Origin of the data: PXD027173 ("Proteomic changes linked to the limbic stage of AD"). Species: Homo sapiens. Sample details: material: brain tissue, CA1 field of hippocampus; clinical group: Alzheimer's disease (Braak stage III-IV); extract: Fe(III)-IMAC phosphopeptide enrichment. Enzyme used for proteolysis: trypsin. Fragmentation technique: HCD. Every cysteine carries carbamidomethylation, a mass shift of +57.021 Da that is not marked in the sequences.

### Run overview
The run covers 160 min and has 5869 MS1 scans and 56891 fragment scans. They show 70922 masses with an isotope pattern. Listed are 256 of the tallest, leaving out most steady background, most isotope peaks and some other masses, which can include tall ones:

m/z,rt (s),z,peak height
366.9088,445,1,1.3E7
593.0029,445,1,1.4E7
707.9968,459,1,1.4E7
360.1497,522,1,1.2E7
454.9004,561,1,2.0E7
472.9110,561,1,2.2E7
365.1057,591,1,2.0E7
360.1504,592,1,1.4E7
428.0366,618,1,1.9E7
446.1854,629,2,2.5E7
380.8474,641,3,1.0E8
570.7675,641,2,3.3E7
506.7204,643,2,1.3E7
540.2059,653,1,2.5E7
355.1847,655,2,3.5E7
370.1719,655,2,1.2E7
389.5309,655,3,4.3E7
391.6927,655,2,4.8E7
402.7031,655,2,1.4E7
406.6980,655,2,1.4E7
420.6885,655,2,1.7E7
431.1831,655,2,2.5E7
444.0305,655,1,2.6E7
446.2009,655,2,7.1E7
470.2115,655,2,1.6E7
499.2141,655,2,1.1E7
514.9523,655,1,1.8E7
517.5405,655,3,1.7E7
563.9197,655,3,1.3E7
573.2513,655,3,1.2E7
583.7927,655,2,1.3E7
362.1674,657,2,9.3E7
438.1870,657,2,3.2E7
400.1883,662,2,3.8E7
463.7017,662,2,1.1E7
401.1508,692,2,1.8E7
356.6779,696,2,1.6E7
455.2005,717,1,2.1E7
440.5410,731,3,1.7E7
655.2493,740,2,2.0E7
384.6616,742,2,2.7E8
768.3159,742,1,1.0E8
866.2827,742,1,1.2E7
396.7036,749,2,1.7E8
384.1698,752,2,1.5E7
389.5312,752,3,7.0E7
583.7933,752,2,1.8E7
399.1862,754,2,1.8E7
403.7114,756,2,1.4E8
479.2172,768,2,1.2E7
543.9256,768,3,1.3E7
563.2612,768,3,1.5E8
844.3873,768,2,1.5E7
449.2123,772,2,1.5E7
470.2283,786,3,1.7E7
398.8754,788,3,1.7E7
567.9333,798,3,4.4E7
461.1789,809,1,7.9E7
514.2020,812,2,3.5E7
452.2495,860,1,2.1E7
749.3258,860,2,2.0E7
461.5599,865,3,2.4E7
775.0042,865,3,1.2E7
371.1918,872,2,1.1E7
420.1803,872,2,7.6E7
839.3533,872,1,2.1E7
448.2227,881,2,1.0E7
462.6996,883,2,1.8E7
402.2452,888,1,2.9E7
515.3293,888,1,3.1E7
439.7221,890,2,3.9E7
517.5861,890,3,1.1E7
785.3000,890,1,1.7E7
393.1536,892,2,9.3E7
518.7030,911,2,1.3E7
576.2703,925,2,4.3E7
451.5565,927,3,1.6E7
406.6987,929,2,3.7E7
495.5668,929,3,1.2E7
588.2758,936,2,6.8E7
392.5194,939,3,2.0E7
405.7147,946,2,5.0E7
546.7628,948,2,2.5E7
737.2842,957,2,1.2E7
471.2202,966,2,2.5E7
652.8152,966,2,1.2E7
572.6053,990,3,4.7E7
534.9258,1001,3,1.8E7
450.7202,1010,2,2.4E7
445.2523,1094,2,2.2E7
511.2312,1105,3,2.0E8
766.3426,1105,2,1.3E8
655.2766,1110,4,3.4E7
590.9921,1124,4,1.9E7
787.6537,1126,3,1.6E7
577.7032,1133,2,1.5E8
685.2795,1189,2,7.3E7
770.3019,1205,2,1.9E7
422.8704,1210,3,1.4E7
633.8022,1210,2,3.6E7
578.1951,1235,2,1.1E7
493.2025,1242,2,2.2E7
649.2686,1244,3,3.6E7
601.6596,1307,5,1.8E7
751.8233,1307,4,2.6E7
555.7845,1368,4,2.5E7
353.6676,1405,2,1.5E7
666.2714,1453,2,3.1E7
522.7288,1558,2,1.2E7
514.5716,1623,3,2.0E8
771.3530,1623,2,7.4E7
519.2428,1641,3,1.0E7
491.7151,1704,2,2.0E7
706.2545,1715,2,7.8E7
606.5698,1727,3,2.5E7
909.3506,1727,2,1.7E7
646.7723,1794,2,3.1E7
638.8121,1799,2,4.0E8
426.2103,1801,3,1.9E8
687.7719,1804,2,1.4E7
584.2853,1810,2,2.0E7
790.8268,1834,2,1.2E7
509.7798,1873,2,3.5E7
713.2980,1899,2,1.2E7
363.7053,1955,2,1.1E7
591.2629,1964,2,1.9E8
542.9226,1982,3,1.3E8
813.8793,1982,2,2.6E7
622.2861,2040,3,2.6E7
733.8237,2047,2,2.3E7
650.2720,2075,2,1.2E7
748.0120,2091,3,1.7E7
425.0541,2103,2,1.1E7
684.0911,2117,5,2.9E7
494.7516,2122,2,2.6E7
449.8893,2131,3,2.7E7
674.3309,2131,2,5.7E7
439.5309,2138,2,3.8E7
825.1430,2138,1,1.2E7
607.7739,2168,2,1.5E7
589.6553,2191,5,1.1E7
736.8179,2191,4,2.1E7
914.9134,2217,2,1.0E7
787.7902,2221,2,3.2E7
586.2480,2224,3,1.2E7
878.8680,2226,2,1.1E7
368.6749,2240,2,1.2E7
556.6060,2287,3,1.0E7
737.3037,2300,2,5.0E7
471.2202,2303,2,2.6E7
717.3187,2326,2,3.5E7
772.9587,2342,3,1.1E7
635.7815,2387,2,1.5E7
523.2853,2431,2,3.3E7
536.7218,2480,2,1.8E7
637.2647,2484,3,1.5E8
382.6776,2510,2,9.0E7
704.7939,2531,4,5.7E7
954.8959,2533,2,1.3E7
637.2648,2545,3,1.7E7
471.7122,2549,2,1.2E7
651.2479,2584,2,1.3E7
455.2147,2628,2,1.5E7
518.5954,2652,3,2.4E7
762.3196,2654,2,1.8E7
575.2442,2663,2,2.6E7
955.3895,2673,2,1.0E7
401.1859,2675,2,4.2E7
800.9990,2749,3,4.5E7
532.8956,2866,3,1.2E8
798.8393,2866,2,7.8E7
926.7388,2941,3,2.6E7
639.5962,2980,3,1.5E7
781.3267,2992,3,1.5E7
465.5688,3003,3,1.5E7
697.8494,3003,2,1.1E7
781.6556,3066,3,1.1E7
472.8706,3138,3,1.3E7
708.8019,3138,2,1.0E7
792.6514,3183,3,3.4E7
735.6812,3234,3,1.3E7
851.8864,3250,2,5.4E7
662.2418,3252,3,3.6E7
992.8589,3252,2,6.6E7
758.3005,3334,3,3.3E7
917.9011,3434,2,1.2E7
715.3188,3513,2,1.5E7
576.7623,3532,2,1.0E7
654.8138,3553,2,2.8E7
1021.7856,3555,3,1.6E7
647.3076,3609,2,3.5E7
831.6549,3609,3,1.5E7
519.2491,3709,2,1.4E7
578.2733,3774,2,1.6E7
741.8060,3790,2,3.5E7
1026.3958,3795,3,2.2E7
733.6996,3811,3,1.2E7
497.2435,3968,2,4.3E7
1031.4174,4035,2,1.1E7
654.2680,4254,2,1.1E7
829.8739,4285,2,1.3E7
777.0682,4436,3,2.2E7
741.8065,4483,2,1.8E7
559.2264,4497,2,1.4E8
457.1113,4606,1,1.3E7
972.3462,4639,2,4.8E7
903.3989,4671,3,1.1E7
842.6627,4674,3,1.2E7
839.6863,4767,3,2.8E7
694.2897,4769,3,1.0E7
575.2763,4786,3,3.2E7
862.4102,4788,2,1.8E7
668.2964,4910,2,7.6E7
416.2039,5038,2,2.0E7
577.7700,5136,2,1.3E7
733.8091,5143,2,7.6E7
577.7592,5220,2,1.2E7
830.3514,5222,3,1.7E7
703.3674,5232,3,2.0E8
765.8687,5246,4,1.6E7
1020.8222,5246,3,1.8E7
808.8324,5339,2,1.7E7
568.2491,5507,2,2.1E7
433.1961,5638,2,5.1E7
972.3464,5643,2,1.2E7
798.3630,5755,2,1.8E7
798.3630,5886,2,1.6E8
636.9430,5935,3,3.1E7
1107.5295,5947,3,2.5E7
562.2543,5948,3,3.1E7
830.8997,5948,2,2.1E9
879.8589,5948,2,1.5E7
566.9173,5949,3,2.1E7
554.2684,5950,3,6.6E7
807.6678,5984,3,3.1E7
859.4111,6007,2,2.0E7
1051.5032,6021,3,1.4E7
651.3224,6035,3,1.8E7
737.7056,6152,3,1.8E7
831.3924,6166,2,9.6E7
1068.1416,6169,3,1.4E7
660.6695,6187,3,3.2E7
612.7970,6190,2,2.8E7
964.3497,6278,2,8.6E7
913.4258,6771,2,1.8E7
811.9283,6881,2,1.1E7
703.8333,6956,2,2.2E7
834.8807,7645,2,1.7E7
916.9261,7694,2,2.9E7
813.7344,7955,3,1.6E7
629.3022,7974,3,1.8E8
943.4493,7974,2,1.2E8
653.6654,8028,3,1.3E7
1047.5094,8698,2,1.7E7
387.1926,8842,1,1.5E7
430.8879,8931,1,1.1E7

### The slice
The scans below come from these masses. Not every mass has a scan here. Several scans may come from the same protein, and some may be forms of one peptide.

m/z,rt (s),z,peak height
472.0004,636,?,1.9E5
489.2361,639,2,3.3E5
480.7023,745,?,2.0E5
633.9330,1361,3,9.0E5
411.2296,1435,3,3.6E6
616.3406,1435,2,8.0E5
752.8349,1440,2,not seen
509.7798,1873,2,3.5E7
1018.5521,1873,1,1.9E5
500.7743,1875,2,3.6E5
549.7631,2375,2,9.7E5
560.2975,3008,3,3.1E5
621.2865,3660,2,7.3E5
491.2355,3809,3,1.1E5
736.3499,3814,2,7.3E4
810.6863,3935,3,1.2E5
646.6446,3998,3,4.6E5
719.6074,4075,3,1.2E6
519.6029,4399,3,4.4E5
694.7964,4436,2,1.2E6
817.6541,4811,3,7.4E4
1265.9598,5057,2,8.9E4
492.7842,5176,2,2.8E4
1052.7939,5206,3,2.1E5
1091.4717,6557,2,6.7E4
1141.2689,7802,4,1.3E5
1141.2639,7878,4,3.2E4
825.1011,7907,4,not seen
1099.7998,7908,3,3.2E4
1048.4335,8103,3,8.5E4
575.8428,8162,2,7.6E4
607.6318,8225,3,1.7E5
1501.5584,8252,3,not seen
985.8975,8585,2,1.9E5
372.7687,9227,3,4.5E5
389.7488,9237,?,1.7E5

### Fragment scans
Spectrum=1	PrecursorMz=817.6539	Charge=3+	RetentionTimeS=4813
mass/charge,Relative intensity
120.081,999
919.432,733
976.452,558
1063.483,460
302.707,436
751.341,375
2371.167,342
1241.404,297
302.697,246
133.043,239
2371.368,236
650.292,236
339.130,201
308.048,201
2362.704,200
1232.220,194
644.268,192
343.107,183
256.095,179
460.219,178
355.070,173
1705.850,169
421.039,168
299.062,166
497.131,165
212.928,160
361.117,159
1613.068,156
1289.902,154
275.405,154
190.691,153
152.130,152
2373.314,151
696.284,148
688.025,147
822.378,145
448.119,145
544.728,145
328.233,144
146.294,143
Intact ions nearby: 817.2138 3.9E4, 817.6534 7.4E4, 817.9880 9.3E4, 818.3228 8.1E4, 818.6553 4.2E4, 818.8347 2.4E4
Interpreted peaks: 120.081 is imm(F) | 133.043 is imm(C(cam)) | 343.107 is b3-H2O | 361.117 is b3 | 460.219 is y9 2+ | 644.268 is b6 | 650.292 is y6 | 751.341 is y7 | 822.378 is y8 | 919.432 is y9 | 976.452 is y10 | 1063.483 is y11 | 1241.404 is b11
Leading candidate: EACSPVS[+79.9663]EGDEFSGPATNTCGAK (confidence 0.60); EACS[+79.9663]PVSEGDEFSGPATNTCGAK (confidence 0.30)
Positional isomers that this scan does not fully resolve.
Protein: Solute carrier family 7 member 14 (SLC7A14, Q8TBB6)

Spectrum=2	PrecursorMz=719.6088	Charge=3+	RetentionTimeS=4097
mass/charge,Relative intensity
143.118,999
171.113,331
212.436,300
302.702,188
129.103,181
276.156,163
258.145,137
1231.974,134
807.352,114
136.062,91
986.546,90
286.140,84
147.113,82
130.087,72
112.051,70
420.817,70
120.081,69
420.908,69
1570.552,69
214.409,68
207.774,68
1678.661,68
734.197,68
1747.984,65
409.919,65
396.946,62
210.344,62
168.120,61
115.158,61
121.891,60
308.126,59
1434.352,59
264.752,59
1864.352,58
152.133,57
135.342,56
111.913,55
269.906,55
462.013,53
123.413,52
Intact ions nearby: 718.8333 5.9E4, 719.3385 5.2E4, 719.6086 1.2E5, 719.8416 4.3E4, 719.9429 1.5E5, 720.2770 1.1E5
Interpreted peaks: none
Leading candidate: no confident match

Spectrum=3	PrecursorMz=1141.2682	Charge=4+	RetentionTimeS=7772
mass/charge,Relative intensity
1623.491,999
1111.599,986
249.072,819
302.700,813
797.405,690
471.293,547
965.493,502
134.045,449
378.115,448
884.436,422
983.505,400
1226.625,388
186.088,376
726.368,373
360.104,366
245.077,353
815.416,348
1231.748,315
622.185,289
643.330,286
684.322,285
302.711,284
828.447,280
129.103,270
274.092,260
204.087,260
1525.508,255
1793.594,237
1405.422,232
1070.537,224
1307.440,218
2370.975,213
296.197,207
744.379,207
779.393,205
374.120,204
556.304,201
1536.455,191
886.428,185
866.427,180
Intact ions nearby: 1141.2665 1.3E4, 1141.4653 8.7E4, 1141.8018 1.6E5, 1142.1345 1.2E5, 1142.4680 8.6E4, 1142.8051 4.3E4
Interpreted peaks: 129.103 is y1-H2O | 186.088 is b2 | 471.293 is y4 | 556.304 is y10 2+ | 828.447 is y7 | 1111.599 is y10 | 1226.625 is y11
Leading candidate: GQEPNDTNQYLKPPSRPS[+79.9663]PDSSESDWETLDPSVLEDPNLK (confidence 0.20); GQEPNDTNQY[+79.9663]LKPPSRPSPDSSESDWETLDPSVLEDPNLK (confidence 0.10); GQEPNDTNQYLKPPS[+79.9663]RPSPDSSESDWETLDPSVLEDPNLK (confidence 0.05)
Positional isomers that this scan does not fully resolve.
Protein: Late secretory pathway protein AVL9 homolog (AVL9, Q8NBF6), if the peptide is right

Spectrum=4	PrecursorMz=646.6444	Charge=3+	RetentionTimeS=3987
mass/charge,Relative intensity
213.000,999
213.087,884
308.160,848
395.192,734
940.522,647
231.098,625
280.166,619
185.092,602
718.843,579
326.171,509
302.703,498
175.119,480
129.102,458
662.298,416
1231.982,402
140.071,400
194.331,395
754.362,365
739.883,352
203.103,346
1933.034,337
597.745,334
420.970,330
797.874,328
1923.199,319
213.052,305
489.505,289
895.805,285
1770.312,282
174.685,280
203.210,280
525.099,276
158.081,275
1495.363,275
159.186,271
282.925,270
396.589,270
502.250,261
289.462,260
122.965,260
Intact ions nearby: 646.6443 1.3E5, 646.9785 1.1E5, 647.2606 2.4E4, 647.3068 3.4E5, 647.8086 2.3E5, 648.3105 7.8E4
Interpreted peaks: 175.119 is y1 | 203.103 is a2 | 213.087 is b2-H2O | 231.098 is b2 | 326.171 is b3-H2O | 502.250 is b5 | 662.298 is y11 2+ | 718.843 is y12 2+ | 754.362 is y13 2+ | 797.874 is y14 2+ | 940.522 is y8
Leading candidate: ETISAIDTS[+79.9663]PKENTPVR (confidence 0.75); ETISAIDT[+79.9663]SPKENTPVR (confidence 0.10)
Positional isomers that this scan does not fully resolve.
Protein: Protein shisa-6 (SHISA6, Q6ZSJ9)

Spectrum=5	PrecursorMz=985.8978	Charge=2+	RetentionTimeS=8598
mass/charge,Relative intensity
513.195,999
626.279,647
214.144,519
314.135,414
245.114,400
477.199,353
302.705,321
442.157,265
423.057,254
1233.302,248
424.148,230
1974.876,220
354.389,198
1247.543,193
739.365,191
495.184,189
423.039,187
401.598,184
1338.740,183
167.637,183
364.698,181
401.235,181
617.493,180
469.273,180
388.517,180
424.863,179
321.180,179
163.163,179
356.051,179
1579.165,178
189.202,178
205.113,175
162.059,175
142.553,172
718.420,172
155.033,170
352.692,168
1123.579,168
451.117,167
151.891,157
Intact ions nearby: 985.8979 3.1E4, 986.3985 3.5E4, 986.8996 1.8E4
Interpreted peaks: 245.114 is y2 | 314.135 is y3-H3PO4 | 424.148 is b4-H2O | 442.157 is b4 | 477.199 is y4-H3PO4 | 495.184 is b5-H2O | 513.195 is b5 | 626.279 is b6 | 739.365 is b7 | 1247.543 is y11-H3PO4
Leading candidate: [-17.0265]-QNSEALIANDELDYS[+79.9663]PE (confidence 0.90)
Protein: Solute carrier family 7 member 14 (SLC7A14, Q8TBB6)

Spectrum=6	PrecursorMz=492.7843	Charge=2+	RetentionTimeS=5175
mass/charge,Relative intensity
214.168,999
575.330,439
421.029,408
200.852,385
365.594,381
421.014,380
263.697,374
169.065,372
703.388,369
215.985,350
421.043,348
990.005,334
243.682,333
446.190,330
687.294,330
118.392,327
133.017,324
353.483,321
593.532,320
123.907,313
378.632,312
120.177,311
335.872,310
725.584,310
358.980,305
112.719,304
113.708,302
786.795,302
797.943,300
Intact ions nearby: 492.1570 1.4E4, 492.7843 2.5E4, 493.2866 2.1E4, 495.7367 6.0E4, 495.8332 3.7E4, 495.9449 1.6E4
Interpreted peaks: none
Leading candidate: none found

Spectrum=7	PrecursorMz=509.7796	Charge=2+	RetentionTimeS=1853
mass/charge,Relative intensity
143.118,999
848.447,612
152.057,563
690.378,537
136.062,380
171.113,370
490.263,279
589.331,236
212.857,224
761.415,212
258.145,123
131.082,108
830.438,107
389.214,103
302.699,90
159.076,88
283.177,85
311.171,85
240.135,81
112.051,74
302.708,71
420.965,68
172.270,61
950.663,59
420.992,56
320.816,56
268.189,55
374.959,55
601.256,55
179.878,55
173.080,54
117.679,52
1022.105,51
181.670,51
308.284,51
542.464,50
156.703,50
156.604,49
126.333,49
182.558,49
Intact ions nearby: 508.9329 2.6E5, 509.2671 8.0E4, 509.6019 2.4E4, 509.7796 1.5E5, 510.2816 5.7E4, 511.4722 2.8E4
Interpreted peaks: 131.082 is int SA-CO | 143.118 is a2 | 159.076 is int SA | 171.113 is b2 | 240.135 is b3-H2O | 258.145 is b3 | 311.171 is b4-H2O | 389.214 is y4 | 490.263 is y5 | 589.331 is y6 | 690.378 is y7 | 761.415 is y8 | 830.438 is y9-H2O | 848.447 is y9
Leading candidate: GLSATVTGGQK (confidence 0.99)
Protein: Myelin proteolipid protein (PLP1, P60201)

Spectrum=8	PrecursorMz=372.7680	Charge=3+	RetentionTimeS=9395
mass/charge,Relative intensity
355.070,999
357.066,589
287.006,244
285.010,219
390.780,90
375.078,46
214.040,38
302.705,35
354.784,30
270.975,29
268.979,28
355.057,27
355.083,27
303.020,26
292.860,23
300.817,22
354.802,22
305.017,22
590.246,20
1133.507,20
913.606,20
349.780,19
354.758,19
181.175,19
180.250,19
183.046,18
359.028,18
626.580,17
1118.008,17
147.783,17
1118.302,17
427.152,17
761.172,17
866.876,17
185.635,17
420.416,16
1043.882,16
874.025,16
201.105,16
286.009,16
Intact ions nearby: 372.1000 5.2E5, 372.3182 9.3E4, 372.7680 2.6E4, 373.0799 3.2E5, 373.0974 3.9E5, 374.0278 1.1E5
Interpreted peaks: none
Leading candidate: unidentified

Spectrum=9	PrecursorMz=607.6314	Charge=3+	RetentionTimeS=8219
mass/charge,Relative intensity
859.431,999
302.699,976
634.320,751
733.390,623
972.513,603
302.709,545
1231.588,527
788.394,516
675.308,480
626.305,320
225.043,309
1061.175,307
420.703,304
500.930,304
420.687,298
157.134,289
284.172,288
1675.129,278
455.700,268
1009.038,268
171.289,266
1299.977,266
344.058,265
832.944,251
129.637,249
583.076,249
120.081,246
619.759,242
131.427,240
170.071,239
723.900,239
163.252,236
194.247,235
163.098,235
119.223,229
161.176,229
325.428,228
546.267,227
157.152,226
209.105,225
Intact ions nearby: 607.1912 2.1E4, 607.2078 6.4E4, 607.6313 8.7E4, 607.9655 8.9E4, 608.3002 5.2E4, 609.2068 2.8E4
Interpreted peaks: 120.081 is imm(F) | 284.172 is y2 | 546.267 is y4 | 675.308 is y5 | 788.394 is y6 | 859.431 is y7 | 972.513 is y8
Leading candidate: S[+79.9663]SLDGPIVLAIEDFHK (confidence 0.50); SS[+79.9663]LDGPIVLAIEDFHK (confidence 0.35)
Positional isomers that this scan does not fully resolve.
Protein: Cytoplasmic FMR1-interacting protein 2 (CYFIP2, Q96F07)

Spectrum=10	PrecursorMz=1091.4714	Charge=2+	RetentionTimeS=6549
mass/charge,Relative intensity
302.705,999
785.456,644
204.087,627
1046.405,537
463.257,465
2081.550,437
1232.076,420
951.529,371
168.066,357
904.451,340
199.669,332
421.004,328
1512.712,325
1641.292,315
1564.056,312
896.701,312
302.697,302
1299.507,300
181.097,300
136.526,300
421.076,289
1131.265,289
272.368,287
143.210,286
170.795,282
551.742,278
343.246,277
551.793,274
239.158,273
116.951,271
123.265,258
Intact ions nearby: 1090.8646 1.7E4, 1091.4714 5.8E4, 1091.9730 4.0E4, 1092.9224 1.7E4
Interpreted peaks: 463.257 is y4 | 785.456 is y7 | 951.529 is y9-H3PO4 | 1046.405 is b8 | 1299.507 is b11-H3PO4
Leading candidate: DKDDQEWESPS[+79.9663]PPKPTVF (confidence 0.55)
Protein: Death-associated protein 1 (DAP, P51397), if the peptide is right

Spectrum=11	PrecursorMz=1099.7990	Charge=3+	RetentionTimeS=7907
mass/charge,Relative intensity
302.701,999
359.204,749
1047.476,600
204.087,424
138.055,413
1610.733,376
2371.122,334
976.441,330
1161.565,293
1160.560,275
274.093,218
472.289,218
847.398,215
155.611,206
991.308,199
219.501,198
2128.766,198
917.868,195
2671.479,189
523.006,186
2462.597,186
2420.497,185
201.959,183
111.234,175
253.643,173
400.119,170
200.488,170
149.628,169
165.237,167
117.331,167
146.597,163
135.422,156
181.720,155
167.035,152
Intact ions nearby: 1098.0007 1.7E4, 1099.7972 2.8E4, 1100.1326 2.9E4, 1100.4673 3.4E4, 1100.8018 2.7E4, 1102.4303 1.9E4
Interpreted peaks: 359.204 is y3 | 472.289 is y4 | 847.398 is y7 | 917.868 is b15 2+ | 976.441 is y8 | 1047.476 is y9 | 1160.560 is y10 | 1161.565 is y10 iso1 | 1610.733 is y14
Leading candidate: RTDS[+79.9663]THSSNESEYIFSSEIAEMEDIPSR (confidence 0.20); RTDSTHS[+79.9663]SNESEYIFSSEIAEMEDIPSR (confidence 0.15); RTDSTHSS[+79.9663]NESEYIFSSEIAEMEDIPSR (confidence 0.15); RTDSTHSSNES[+79.9663]EYIFSSEIAEMEDIPSR (confidence 0.15)
Positional isomers that this scan does not fully resolve.
Protein: Unconventional myosin-Va (MYO5A, Q9Y4I1), if the peptide is right

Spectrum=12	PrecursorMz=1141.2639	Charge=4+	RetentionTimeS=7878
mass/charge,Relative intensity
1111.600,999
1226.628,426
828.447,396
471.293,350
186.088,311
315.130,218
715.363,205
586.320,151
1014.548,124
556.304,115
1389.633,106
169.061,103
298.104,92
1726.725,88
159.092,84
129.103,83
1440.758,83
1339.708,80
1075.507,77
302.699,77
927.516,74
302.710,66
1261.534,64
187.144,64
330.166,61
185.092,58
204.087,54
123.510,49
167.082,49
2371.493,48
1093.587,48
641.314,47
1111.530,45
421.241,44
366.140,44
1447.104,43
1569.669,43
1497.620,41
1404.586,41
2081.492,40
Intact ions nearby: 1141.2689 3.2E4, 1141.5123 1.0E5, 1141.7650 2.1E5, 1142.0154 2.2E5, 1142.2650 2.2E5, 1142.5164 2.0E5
Interpreted peaks: 129.103 is y1-H2O | 159.092 is imm(W) | 167.082 is int PS-H2O | 169.061 is b2-NH3 | 185.092 is int PS | 186.088 is b2 | 298.104 is b3-NH3 | 315.130 is b3 | 330.166 is int TLD | 471.293 is y4 | 556.304 is y10 2+ | 586.320 is y5 | 641.314 is int PSVLED | 715.363 is y6 | 828.447 is y7 | 927.516 is y8 | 1014.548 is y9 | 1093.587 is y10-H2O | 1111.530 is b20 2+ | 1111.600 is y10 | 1226.628 is y11 | 1339.708 is y12 | 1440.758 is y13
Leading candidate: GQEPNDTNQYLKPPSRPSPDSSES[+79.9663]DWETLDPSVLEDPNLK (confidence 0.25); GQEPNDTNQYLKPPSRPSPDSS[+79.9663]ESDWETLDPSVLEDPNLK (confidence 0.20); GQEPNDTNQYLKPPSRPSPDS[+79.9663]SESDWETLDPSVLEDPNLK (confidence 0.20); GQEPNDTNQYLKPPSRPS[+79.9663]PDSSESDWETLDPSVLEDPNLK (confidence 0.20)
Positional isomers that this scan does not fully resolve.
Protein: Late secretory pathway protein AVL9 homolog (AVL9, Q8NBF6), if the peptide is right

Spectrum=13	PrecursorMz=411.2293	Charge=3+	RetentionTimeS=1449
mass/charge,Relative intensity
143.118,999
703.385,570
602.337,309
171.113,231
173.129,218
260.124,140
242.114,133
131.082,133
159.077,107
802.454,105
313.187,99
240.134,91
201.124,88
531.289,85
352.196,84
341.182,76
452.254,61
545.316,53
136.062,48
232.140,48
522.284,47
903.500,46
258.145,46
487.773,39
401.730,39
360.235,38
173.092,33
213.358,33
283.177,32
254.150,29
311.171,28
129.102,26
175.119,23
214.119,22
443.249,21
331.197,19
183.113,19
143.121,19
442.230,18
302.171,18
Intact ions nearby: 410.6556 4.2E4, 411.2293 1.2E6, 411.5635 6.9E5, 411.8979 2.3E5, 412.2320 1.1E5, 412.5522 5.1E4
Compared with scan 7, this peptide measures about 213.12 Da heavier. The peaks in common include that scan's b2 and b3. Shifted by that mass: scan 7's y4 to 602.337 (y6 here), y5 to 703.385 (y7 here), y6 to 802.454 (y8 here), y7 to 903.500 (y9 here).
Interpreted peaks: 131.082 is int SA-CO | 143.118 is a2 | 159.077 is int SA | 171.113 is b2 | 173.092 is int AT | 173.129 is int LS-CO | 175.119 is y1 | 183.113 is int LS-H2O | 201.124 is int LS | 232.140 is y2 | 240.134 is b3-H2O | 242.114 is int SAT-H2O | 258.145 is b3 | 260.124 is int SAT | 302.171 is int TVT | 311.171 is b4-H2O | 352.196 is y7 2+ | 360.235 is y3 | 401.730 is y8 2+ | 443.249 is y9-H2O 2+ | 452.254 is y9 2+ | 487.773 is y10 2+ | 522.284 is y11-H2O 2+ | 531.289 is y11 2+ | 545.316 is y5 | 602.337 is y6 | 703.385 is y7 | 802.454 is y8 | 903.500 is y9
Leading candidate: GLSATVTGGQKGR (confidence 0.99)
Protein: Myelin proteolipid protein (PLP1, P60201)

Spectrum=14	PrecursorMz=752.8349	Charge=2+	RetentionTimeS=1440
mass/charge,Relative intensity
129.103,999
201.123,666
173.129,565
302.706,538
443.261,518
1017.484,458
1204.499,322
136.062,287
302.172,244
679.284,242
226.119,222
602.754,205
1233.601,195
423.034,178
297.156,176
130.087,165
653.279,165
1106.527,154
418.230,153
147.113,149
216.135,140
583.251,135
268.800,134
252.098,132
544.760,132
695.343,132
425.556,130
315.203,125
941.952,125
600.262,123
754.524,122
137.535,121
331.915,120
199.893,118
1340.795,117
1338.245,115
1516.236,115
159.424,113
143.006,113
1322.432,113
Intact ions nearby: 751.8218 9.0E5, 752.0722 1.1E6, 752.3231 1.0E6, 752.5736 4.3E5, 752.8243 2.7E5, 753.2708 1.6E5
Interpreted peaks: none
Leading candidate: no peptide assigned

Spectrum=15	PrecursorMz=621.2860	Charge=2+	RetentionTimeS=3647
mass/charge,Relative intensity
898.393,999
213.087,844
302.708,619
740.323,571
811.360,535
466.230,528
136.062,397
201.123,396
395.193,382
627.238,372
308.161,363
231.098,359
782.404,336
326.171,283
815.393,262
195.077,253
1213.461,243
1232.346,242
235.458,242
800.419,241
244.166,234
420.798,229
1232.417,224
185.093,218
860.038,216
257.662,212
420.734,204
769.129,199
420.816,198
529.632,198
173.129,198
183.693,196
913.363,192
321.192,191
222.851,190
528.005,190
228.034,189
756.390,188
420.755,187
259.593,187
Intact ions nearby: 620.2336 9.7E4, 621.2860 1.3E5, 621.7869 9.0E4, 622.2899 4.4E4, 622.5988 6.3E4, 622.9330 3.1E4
Interpreted peaks: 213.087 is b2-H2O | 231.098 is b2 | 244.166 is y2 | 326.171 is b3-H2O | 627.238 is y5 | 740.323 is y6 | 800.419 is y8-H3PO4 | 811.360 is y7 | 898.393 is y8
Leading candidate: ETISAIDTS[+79.9663]PK (confidence 0.90); ETISAIDT[+79.9663]SPK (confidence 0.05)
Positional isomers that this scan does not fully resolve.
Protein: Protein shisa-6 (SHISA6, Q6ZSJ9)

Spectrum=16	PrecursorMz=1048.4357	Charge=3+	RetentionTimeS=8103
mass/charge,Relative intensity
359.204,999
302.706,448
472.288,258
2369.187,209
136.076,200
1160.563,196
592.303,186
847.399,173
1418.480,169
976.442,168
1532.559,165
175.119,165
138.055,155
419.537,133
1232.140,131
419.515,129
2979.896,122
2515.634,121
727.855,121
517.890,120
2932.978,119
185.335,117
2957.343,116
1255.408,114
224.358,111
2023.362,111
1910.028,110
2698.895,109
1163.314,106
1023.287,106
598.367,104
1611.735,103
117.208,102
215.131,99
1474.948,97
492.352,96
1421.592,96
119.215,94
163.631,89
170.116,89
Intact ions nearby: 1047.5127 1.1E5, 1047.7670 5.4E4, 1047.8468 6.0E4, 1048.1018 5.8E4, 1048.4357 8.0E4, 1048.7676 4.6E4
Interpreted peaks: 136.076 is imm(Y) | 175.119 is y1 | 359.204 is y3 | 472.288 is y4 | 847.399 is y7 | 976.442 is y8 | 1160.563 is y10 | 1255.408 is b11 | 1418.480 is b12
Leading candidate: TDSTHS[+79.9663]SNESEYIFSSEIAEMEDIPSR with an M+2 precursor (confidence 0.20); TDS[+79.9663]THSSNESEYIFSSEIAEMEDIPSR with an M+2 precursor (confidence 0.20); TDSTHSS[+79.9663]NESEYIFSSEIAEMEDIPSR with an M+2 precursor (confidence 0.20); TDST[+79.9663]HSSNESEYIFSSEIAEMEDIPSR with an M+2 precursor (confidence 0.10)
Positional isomers that this scan does not fully resolve.
Protein: Unconventional myosin-Va (MYO5A, Q9Y4I1), if the peptide is right

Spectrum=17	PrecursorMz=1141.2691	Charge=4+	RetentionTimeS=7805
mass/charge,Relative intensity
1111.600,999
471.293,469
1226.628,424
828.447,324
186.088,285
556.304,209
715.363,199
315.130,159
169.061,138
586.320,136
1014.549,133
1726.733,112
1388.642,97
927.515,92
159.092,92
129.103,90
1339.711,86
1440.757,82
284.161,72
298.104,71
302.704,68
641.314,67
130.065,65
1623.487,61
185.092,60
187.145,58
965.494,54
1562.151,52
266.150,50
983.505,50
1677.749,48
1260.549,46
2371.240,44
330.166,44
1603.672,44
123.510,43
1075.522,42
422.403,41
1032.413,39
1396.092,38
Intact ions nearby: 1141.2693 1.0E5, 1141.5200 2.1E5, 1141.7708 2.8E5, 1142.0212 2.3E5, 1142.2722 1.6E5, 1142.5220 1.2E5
Interpreted peaks: 129.103 is y1-H2O | 159.092 is imm(W) | 169.061 is b2-NH3 | 185.092 is int PS | 186.088 is b2 | 266.150 is int PSV-H2O | 284.161 is int PSV | 298.104 is b3-NH3 | 315.130 is b3 | 330.166 is int TLD | 471.293 is y4 | 556.304 is y10 2+ | 586.320 is y5 | 641.314 is int PSVLED | 715.363 is y6 | 828.447 is y7 | 927.515 is y8 | 1014.549 is y9 | 1111.600 is y10 | 1226.628 is y11 | 1260.549 is b11 | 1339.711 is y12 | 1388.642 is b12 | 1440.757 is y13 | 1603.672 is b28-NH3 2+
Leading candidate: GQEPNDTNQYLKPPSRPS[+79.9663]PDSSESDWETLDPSVLEDPNLK (confidence 0.45); GQEPNDTNQYLKPPS[+79.9663]RPSPDSSESDWETLDPSVLEDPNLK (confidence 0.10); GQEPNDTNQYLKPPSRPSPDSSES[+79.9663]DWETLDPSVLEDPNLK (confidence 0.10); GQEPNDTNQYLKPPSRPSPDS[+79.9663]SESDWETLDPSVLEDPNLK (confidence 0.10)
Positional isomers that this scan does not fully resolve.
Protein: Late secretory pathway protein AVL9 homolog (AVL9, Q8NBF6), if the peptide is right

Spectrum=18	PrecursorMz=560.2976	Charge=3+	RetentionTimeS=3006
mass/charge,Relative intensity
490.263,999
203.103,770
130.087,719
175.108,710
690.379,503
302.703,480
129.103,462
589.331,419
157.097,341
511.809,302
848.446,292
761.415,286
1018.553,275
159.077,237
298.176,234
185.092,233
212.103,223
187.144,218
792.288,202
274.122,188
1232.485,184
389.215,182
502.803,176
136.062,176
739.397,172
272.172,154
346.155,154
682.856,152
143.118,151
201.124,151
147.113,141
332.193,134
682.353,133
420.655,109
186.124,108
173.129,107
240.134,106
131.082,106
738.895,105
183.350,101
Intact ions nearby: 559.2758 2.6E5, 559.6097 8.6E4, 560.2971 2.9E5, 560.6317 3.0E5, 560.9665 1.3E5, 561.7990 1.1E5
Compared with scan 7, this peptide measures about 660.33 Da heavier. Shared peaks include that scan's y4, y5, y6, y7, y8 and y9.
Interpreted peaks: 129.103 is y1-H2O | 130.087 is y1-NH3 | 131.082 is int SA-CO | 147.113 is y1 | 159.077 is int SA | 173.129 is int LS-CO | 175.108 is a2 | 185.092 is b2-H2O | 186.124 is int GK | 201.124 is int LS | 203.103 is b2 | 274.122 is int IC | 298.176 is b3-H2O | 332.193 is y3 | 346.155 is int CGK | 389.215 is y4 | 490.263 is y5 | 589.331 is y6 | 682.353 is y14 2+ | 682.856 is y14 2+ iso1 | 690.379 is y7 | 738.895 is y15 2+ | 739.397 is y15 2+ iso1 | 761.415 is y8 | 848.446 is y9 | 1018.553 is y11
Leading candidate: TTICGKGLSATVTGGQK (confidence 0.99)
Protein: Myelin proteolipid protein (PLP1, P60201)

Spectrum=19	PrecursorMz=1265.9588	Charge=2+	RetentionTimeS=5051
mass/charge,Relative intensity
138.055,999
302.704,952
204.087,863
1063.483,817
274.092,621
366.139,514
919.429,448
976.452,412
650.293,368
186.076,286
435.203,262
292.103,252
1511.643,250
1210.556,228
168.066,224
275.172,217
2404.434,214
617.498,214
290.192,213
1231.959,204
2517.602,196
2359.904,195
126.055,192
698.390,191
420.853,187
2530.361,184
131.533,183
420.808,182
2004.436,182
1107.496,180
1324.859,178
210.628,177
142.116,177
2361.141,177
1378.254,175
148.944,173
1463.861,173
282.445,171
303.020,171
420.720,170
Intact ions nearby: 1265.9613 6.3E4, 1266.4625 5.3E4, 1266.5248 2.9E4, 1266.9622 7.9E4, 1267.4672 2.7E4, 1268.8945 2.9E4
Interpreted peaks: 275.172 is y3 | 435.203 is y4 | 650.293 is y6 | 919.429 is y9 | 976.452 is y10 | 1063.483 is y11 | 1210.556 is y12 | 1511.643 is y15
Leading candidate: EACS[+79.9663]PVS[+79.9663]EGDEFSGPATNTCGAK (confidence 0.90)
Protein: Solute carrier family 7 member 14 (SLC7A14, Q8TBB6)

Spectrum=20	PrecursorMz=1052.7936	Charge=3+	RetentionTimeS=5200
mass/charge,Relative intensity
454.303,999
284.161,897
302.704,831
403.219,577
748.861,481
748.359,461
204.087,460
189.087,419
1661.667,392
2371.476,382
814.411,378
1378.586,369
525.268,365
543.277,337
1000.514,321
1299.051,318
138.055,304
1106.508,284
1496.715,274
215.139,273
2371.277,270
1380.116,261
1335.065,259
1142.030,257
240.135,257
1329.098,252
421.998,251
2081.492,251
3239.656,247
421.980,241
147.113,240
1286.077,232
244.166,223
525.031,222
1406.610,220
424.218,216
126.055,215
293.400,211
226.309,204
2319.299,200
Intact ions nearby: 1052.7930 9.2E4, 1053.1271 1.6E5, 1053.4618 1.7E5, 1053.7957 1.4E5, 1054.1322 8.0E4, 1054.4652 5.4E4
Interpreted peaks: 147.113 is y1 | 189.087 is b2 | 284.161 is b3-H2O | 403.219 is b4 | 454.303 is y4 | 543.277 is b6-H2O | 748.359 is y14 2+ | 748.861 is y14 2+ iso1 | 814.411 is y7 | 1000.514 is y9 | 1661.667 is b16
Leading candidate: TSITSASEAS[+79.9663]PEHGPEPGPEDSVEACPPIK (confidence 0.50); TSITSAS[+79.9663]EASPEHGPEPGPEDSVEACPPIK (confidence 0.05)
Positional isomers that this scan does not fully resolve.
Protein: Amyloid-beta A4 precursor protein-binding family A member 2 (APBA2, Q99767), if the peptide is right

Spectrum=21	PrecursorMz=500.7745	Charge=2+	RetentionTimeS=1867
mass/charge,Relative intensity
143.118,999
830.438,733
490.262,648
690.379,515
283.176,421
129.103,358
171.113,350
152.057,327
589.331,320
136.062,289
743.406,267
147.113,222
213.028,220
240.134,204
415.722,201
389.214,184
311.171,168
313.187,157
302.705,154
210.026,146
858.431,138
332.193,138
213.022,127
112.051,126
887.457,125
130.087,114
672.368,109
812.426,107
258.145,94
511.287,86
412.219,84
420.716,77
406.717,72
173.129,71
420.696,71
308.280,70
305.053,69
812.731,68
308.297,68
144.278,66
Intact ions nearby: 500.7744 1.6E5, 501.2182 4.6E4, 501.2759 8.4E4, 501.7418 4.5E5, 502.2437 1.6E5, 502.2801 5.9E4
Relative to scan 7, the neutral mass is about 18.01 Da lighter. Shared peaks include that scan's b2, b3, y4, y5 and y6. Moved by the same mass: that scan's y7 to 672.368, y8 to 743.406, y9 to 830.438.
Interpreted peaks: 129.103 is y1-H2O | 130.087 is y1-NH3 | 143.118 is a2 | 147.113 is y1 | 171.113 is b2 | 240.134 is b3-H2O | 258.145 is b3 | 311.171 is b4-H2O | 332.193 is y3 | 389.214 is y4 | 406.717 is y9-H2O 2+ | 412.219 is b5 | 415.722 is y9 2+ | 490.262 is y5 | 511.287 is b6 | 589.331 is y6 | 672.368 is y7 | 743.406 is y8 | 812.426 is y9-H2O | 830.438 is y9
Leading candidate: GLSAT[-18.0106]VTGGQK (confidence 0.50); GLS[-18.0106]ATVTGGQK (confidence 0.25)
Positional isomers that this scan does not fully resolve.
Protein: Myelin proteolipid protein (PLP1, P60201), if the peptide is right

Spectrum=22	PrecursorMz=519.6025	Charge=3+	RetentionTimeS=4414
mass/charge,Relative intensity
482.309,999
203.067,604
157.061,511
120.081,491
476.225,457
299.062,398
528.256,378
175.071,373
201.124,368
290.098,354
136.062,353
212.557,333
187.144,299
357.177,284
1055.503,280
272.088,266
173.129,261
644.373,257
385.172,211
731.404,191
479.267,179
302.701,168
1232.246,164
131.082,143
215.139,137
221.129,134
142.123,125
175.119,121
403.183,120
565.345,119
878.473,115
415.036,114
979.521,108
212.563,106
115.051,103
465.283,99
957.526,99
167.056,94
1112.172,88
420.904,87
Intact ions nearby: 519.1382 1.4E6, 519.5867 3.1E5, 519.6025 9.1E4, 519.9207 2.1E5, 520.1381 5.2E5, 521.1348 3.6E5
Interpreted peaks: 120.081 is imm(F) | 187.144 is a2 | 215.139 is b2 | 644.373 is y6 | 731.404 is y7 | 878.473 is y8 | 979.521 is y9
Leading candidate: LTFDTTFSPNTGKK (confidence 0.90)
Protein: Non-selective voltage-gated ion channel VDAC2 (VDAC2, P45880)

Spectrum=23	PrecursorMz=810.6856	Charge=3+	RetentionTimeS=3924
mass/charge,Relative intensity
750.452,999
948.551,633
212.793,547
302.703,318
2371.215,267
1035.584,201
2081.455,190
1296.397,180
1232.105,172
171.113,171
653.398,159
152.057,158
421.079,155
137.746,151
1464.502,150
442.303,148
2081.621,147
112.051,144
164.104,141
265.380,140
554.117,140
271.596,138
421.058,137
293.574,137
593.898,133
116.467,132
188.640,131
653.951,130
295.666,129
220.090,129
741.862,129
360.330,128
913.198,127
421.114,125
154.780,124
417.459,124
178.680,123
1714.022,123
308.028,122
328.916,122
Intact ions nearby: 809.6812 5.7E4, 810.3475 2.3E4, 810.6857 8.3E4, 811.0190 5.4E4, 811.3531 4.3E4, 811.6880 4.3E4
Interpreted peaks: 442.303 is y4 | 653.398 is y6 | 750.452 is y7 | 948.551 is y9 | 1035.584 is y10 | 1296.397 is b11 | 1464.502 is b13-H2O
Leading candidate: S[+79.9663]NSQSDSHDEEVSPTPPNPVVK (confidence 0.45); SNS[+79.9663]QSDSHDEEVSPTPPNPVVK (confidence 0.20); SNSQS[+79.9663]DSHDEEVSPTPPNPVVK (confidence 0.15); SNSQSDS[+79.9663]HDEEVSPTPPNPVVK (confidence 0.10)
Positional isomers that this scan does not fully resolve.
Protein: cAMP-dependent protein kinase type I-beta regulatory subunit (PRKAR1B, P31321)

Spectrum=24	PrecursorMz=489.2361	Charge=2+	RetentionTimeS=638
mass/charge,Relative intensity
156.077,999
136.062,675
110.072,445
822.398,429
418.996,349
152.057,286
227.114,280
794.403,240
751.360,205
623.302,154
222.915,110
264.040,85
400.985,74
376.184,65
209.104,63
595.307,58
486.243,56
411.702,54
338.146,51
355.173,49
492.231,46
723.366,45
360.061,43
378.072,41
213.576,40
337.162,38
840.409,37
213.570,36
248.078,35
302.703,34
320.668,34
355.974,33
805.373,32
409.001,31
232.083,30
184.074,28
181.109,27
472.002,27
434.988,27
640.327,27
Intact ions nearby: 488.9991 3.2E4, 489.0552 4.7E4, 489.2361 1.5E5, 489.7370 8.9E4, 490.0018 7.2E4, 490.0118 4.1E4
Interpreted peaks: 110.072 is imm(H) | 156.077 is y1 | 209.104 is y2-H2O | 227.114 is y2 | 337.162 is y3-H2O | 338.146 is y3-NH3 | 355.173 is y3 | 376.184 is b7 2+ | 411.702 is b8 2+ | 486.243 is b5 | 492.231 is y4 | 595.307 is a6 | 623.302 is b6 | 723.366 is a7 | 751.360 is b7 | 794.403 is a8 | 805.373 is b8-NH3 | 822.398 is b8
Leading candidate: GSRGQHQAH (confidence 0.98)
Protein: Myelin proteolipid protein (PLP1, P60201)

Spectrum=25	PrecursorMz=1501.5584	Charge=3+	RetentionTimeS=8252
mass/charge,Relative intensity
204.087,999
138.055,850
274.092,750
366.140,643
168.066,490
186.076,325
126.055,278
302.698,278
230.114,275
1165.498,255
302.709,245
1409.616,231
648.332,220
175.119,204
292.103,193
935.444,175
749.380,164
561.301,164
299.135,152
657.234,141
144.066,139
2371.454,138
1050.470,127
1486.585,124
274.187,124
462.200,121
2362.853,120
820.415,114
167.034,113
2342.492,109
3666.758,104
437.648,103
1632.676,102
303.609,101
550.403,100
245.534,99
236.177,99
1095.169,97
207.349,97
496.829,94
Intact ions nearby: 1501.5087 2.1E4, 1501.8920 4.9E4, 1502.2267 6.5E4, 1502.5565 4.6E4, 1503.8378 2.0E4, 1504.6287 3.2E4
Interpreted peaks: 175.119 is y1 | 230.114 is b2 | 274.187 is y2 | 299.135 is b3-H3PO4 | 462.200 is b4-H3PO4 | 561.301 is y5 | 648.332 is y6 | 657.234 is b5 | 749.380 is y7 | 820.415 is y8 | 935.444 is y9 | 1050.470 is y10 | 1165.498 is y11 | 1409.616 is y13
Leading candidate: TQS[+79.9663]YPTDWSDDESNNPFSSTDANGDS[+79.9663]NPFDDDATSGTEVR with an M+1 precursor (confidence 0.30); TQSYPTDWS[+79.9663]DDESNNPFSSTDANGDS[+79.9663]NPFDDDATSGTEVR with an M+1 precursor (confidence 0.05); TQS[+79.9663]YPTDWSDDESNNPFS[+79.9663]STDANGDSNPFDDDATSGTEVR with an M+1 precursor (confidence 0.05); TQS[+79.9663]YPTDWSDDESNNPFSS[+79.9663]TDANGDSNPFDDDATSGTEVR with an M+1 precursor (confidence 0.05)
Positional isomers that this scan does not fully resolve.
Protein: Protein kinase C and casein kinase substrate in neurons protein 2 (PACSIN2, Q9UNF0), if the peptide is right

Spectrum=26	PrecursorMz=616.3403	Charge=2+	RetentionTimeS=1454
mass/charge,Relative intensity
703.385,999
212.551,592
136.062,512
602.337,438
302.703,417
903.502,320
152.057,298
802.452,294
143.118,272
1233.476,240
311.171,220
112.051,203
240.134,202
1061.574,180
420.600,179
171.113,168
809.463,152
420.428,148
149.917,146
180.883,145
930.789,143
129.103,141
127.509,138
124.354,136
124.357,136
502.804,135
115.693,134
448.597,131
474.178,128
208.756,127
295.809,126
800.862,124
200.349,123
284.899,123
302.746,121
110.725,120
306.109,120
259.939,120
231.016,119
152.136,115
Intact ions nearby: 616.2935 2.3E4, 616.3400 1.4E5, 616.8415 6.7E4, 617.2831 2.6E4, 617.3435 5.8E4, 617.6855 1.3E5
The same neutral mass as scan 13, at another charge and at about the same time. Shared peaks include that scan's b2, y6, y7, y8 and y9.
Interpreted peaks: 143.118 is a2 | 171.113 is b2 | 240.134 is b3-H2O | 311.171 is b4-H2O | 602.337 is y6 | 703.385 is y7 | 802.452 is y8 | 903.502 is y9 | 1061.574 is y11
Leading candidate: GLSATVTGGQKGR (confidence 0.90)
Protein: Myelin proteolipid protein (PLP1, P60201)

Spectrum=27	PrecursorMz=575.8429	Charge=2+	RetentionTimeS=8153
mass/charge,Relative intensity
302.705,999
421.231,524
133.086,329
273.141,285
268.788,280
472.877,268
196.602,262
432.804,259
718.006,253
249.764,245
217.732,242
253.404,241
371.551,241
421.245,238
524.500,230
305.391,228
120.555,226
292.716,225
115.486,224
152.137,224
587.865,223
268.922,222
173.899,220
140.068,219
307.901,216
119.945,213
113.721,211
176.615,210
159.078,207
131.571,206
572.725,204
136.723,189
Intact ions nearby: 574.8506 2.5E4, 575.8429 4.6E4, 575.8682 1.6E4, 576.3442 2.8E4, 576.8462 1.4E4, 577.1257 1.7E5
Interpreted peaks: none
Leading candidate: no peptide assigned

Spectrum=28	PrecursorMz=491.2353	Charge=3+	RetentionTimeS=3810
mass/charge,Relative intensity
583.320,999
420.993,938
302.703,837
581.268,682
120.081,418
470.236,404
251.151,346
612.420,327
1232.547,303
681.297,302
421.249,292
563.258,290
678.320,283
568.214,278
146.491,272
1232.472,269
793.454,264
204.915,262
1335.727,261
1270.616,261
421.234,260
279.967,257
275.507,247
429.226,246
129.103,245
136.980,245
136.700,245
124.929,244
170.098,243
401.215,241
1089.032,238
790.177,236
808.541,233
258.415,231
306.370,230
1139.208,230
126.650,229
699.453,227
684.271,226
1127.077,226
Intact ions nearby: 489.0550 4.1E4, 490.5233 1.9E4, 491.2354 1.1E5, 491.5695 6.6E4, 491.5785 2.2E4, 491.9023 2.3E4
Interpreted peaks: 251.151 is b2 | 401.215 is y3 | 470.236 is y4-H3PO4 | 563.258 is b5-H2O | 568.214 is y4 | 581.268 is b5 | 583.320 is y5-H3PO4 | 678.320 is b6 | 681.297 is y5 | 793.454 is y7-H3PO4
Leading candidate: LHSQDPLLS[+79.9663]PER (confidence 0.99)
Protein: Protein shisa-6 (SHISA6, Q6ZSJ9)

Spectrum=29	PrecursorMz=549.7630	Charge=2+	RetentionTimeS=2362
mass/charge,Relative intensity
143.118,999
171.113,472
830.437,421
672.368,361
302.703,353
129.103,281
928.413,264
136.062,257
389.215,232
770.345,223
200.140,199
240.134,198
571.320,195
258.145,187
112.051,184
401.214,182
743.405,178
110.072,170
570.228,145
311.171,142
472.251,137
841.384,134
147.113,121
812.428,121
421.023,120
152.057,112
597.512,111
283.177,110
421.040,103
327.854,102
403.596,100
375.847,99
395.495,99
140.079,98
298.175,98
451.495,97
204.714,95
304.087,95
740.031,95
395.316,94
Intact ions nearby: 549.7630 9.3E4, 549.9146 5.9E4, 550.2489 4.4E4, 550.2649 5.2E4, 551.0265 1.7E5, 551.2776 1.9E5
Compared with scan 7, the neutral mass is about 79.97 Da heavier. Shared peaks include scan 7's b2, b3 and y4. Shifted by that mass: scan 7's y5 to 570.228, y7 to 770.345, y8 to 841.384, y9 to 928.413.
Interpreted peaks: 129.103 is y1-H2O | 143.118 is a2 | 147.113 is y1 | 171.113 is b2 | 240.134 is b3-H2O | 258.145 is b3 | 311.171 is b4-H2O | 389.215 is y4 | 472.251 is y5-H3PO4 | 570.228 is y5 | 571.320 is y6-H3PO4 | 672.368 is y7-H3PO4 | 743.405 is y8-H3PO4 | 770.345 is y7 | 830.437 is y9-H3PO4 | 841.384 is y8 | 928.413 is y9
Leading candidate: GLSATVT[+79.9663]GGQK (confidence 0.99)
Protein: Myelin proteolipid protein (PLP1, P60201)

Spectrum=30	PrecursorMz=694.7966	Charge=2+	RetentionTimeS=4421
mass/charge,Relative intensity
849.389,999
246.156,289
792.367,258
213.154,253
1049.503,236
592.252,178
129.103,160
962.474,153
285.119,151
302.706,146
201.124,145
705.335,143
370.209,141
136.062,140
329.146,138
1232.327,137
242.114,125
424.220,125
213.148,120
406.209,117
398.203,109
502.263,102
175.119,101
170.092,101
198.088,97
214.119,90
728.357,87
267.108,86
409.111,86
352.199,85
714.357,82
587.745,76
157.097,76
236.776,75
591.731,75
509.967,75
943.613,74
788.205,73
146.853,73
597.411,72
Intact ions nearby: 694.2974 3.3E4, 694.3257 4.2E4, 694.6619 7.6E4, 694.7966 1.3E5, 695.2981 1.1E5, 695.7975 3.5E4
Interpreted peaks: 175.119 is y1 | 201.124 is int SI | 242.114 is b3-H3PO4 | 246.156 is y2 | 329.146 is b4-H3PO4 | 409.111 is b4-H2O | 592.252 is y5 | 705.335 is y6 | 792.367 is y7 | 849.389 is y8 | 962.474 is y9 | 1049.503 is y10
Leading candidate: TS[+79.9663]ASIGSLCADAR (confidence 0.60); T[+79.9663]SASIGSLCADAR (confidence 0.40)
Positional isomers that this scan does not fully resolve.
Protein: Myelin proteolipid protein (PLP1, P60201)

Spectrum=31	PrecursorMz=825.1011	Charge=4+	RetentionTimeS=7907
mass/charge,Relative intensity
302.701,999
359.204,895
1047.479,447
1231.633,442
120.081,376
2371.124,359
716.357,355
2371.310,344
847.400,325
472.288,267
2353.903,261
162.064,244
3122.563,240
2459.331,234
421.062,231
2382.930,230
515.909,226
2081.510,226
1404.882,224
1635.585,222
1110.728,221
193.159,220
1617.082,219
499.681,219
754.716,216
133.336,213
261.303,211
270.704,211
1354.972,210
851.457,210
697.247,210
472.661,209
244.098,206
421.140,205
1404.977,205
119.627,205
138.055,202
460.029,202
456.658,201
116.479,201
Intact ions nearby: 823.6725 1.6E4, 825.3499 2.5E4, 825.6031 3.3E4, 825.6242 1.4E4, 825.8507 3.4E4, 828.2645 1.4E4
Interpreted peaks: 120.081 is imm(F) | 359.204 is y3 | 472.288 is y4 | 716.357 is y6 | 847.400 is y7 | 1047.479 is y9
Leading candidate: RTDS[+79.9663]THSSNESEYIFSSEIAEMEDIPSR (confidence 0.10); RTDSTHS[+79.9663]SNESEYIFSSEIAEMEDIPSR (confidence 0.10); RTDSTHSSNES[+79.9663]EYIFSSEIAEMEDIPSR (confidence 0.10); RTDSTHSS[+79.9663]NESEYIFSSEIAEMEDIPSR (confidence 0.10)
Positional isomers that this scan does not fully resolve.
Protein: Unconventional myosin-Va (MYO5A, Q9Y4I1), if the peptide is right

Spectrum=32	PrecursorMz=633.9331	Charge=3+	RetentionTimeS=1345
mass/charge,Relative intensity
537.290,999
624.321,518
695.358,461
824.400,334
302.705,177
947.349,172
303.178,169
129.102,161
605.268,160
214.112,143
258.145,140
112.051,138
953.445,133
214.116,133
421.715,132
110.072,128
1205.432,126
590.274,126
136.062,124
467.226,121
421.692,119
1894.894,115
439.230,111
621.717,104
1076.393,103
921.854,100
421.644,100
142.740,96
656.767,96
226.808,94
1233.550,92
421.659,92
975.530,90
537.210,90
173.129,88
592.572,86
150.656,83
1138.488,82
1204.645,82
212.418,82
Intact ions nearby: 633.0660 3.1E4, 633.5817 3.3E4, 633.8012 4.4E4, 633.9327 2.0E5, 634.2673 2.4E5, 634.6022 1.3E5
Interpreted peaks: 110.072 is imm(H) | 173.129 is a2 | 303.178 is y2 | 439.230 is a4 | 467.226 is b4 | 537.290 is y4 | 590.274 is y10 2+ | 624.321 is y5 | 695.358 is y6 | 824.400 is y7 | 947.349 is b8 | 953.445 is y8 | 1076.393 is b9 | 1205.432 is b10
Leading candidate: LSEHSS[+79.9663]PEEEASPHQR (confidence 0.65); LSEHS[+79.9663]SPEEEASPHQR (confidence 0.25)
Positional isomers that this scan does not fully resolve.
Protein: Protein phosphatase 1 regulatory subunit 1B (PPP1R1B, Q9UD71)

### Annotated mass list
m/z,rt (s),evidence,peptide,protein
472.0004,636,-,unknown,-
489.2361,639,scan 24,GSRGQHQAH,PLP1
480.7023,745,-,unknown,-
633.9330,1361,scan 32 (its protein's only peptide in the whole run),LSEHSS[+79.9663]PEEEASPHQR (site uncertain),PPP1R1B (rests on one peptide)
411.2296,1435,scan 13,GLSATVTGGQKGR,PLP1
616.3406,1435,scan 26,GLSATVTGGQKGR,PLP1
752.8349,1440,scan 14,unknown,-
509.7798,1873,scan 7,GLSATVTGGQK,PLP1
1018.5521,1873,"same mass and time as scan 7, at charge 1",GLSATVTGGQK,PLP1
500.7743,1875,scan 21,GLSAT[-18.0106]VTGGQK (uncertain),"PLP1, if the peptide is right"
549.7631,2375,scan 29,GLSATVT[+79.9663]GGQK,PLP1
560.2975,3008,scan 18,TTICGKGLSATVTGGQK,PLP1
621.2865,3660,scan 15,ETISAIDTS[+79.9663]PK (site uncertain),SHISA6
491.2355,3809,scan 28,LHSQDPLLS[+79.9663]PER,SHISA6
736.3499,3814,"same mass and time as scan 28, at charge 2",LHSQDPLLS[+79.9663]PER,SHISA6
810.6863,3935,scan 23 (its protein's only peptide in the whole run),S[+79.9663]NSQSDSHDEEVSPTPPNPVVK (site uncertain),PRKAR1B (rests on one peptide)
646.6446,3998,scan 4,ETISAIDTS[+79.9663]PKENTPVR (site uncertain),SHISA6
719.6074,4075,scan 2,unknown,-
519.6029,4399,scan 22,LTFDTTFSPNTGKK,VDAC2
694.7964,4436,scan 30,TS[+79.9663]ASIGSLCADAR (site uncertain),PLP1
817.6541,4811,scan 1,EACSPVS[+79.9663]EGDEFSGPATNTCGAK (site uncertain),SLC7A14
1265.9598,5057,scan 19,EACS[+79.9663]PVS[+79.9663]EGDEFSGPATNTCGAK,SLC7A14
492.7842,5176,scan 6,unknown,-
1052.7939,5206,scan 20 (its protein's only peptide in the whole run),TSITSASEAS[+79.9663]PEHGPEPGPEDSVEACPPIK (uncertain),"APBA2, if the peptide is right (rests on one peptide)"
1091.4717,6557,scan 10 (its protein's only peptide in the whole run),DKDDQEWESPS[+79.9663]PPKPTVF (uncertain),"DAP, if the peptide is right (rests on one peptide)"
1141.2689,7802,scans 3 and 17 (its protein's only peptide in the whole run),GQEPNDTNQYLKPPSRPS[+79.9663]PDSSESDWETLDPSVLEDPNLK (only a guess),"AVL9, if the peptide is right (rests on one peptide)"
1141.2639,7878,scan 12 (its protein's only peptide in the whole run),GQEPNDTNQYLKPPSRPSPDSSES[+79.9663]DWETLDPSVLEDPNLK (only a guess),"AVL9, if the peptide is right (rests on one peptide)"
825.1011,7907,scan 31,RTDS[+79.9663]THSSNESEYIFSSEIAEMEDIPSR (only a guess),"MYO5A, if the peptide is right"
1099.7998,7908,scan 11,RTDS[+79.9663]THSSNESEYIFSSEIAEMEDIPSR (only a guess),"MYO5A, if the peptide is right"
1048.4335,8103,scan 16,TDSTHS[+79.9663]SNESEYIFSSEIAEMEDIPSR with an M+2 precursor (only a guess),"MYO5A, if the peptide is right"
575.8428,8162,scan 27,unknown,-
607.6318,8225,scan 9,S[+79.9663]SLDGPIVLAIEDFHK (site uncertain),CYFIP2
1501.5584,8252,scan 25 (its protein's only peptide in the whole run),TQS[+79.9663]YPTDWSDDESNNPFSSTDANGDS[+79.9663]NPFDDDATSGTEVR with an M+1 precursor (only a guess),"PACSIN2, if the peptide is right (rests on one peptide)"
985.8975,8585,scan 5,[-17.0265]-QNSEALIANDELDYS[+79.9663]PE,SLC7A14
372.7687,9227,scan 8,unknown,-
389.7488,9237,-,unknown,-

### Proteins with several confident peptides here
- Scans 1, 5 and 19: 2 peptides of Solute carrier family 7 member 14 (SLC7A14, Q8TBB6). These scans cover residues 462-484 and 755-771 of its 771 residues.
- Scans 4, 15 and 28: 3 peptides of Protein shisa-6 (SHISA6, Q6ZSJ9). These scans cover residues 233-249 and 401-412 of its 500 residues.
- Scans 7, 13, 18, 24, 26, 29 and 30: 5 peptides of Myelin proteolipid protein (PLP1, P60201). These scans cover residues 106-133 and 193-205 of its 277 residues. Scan 21 may belong here too.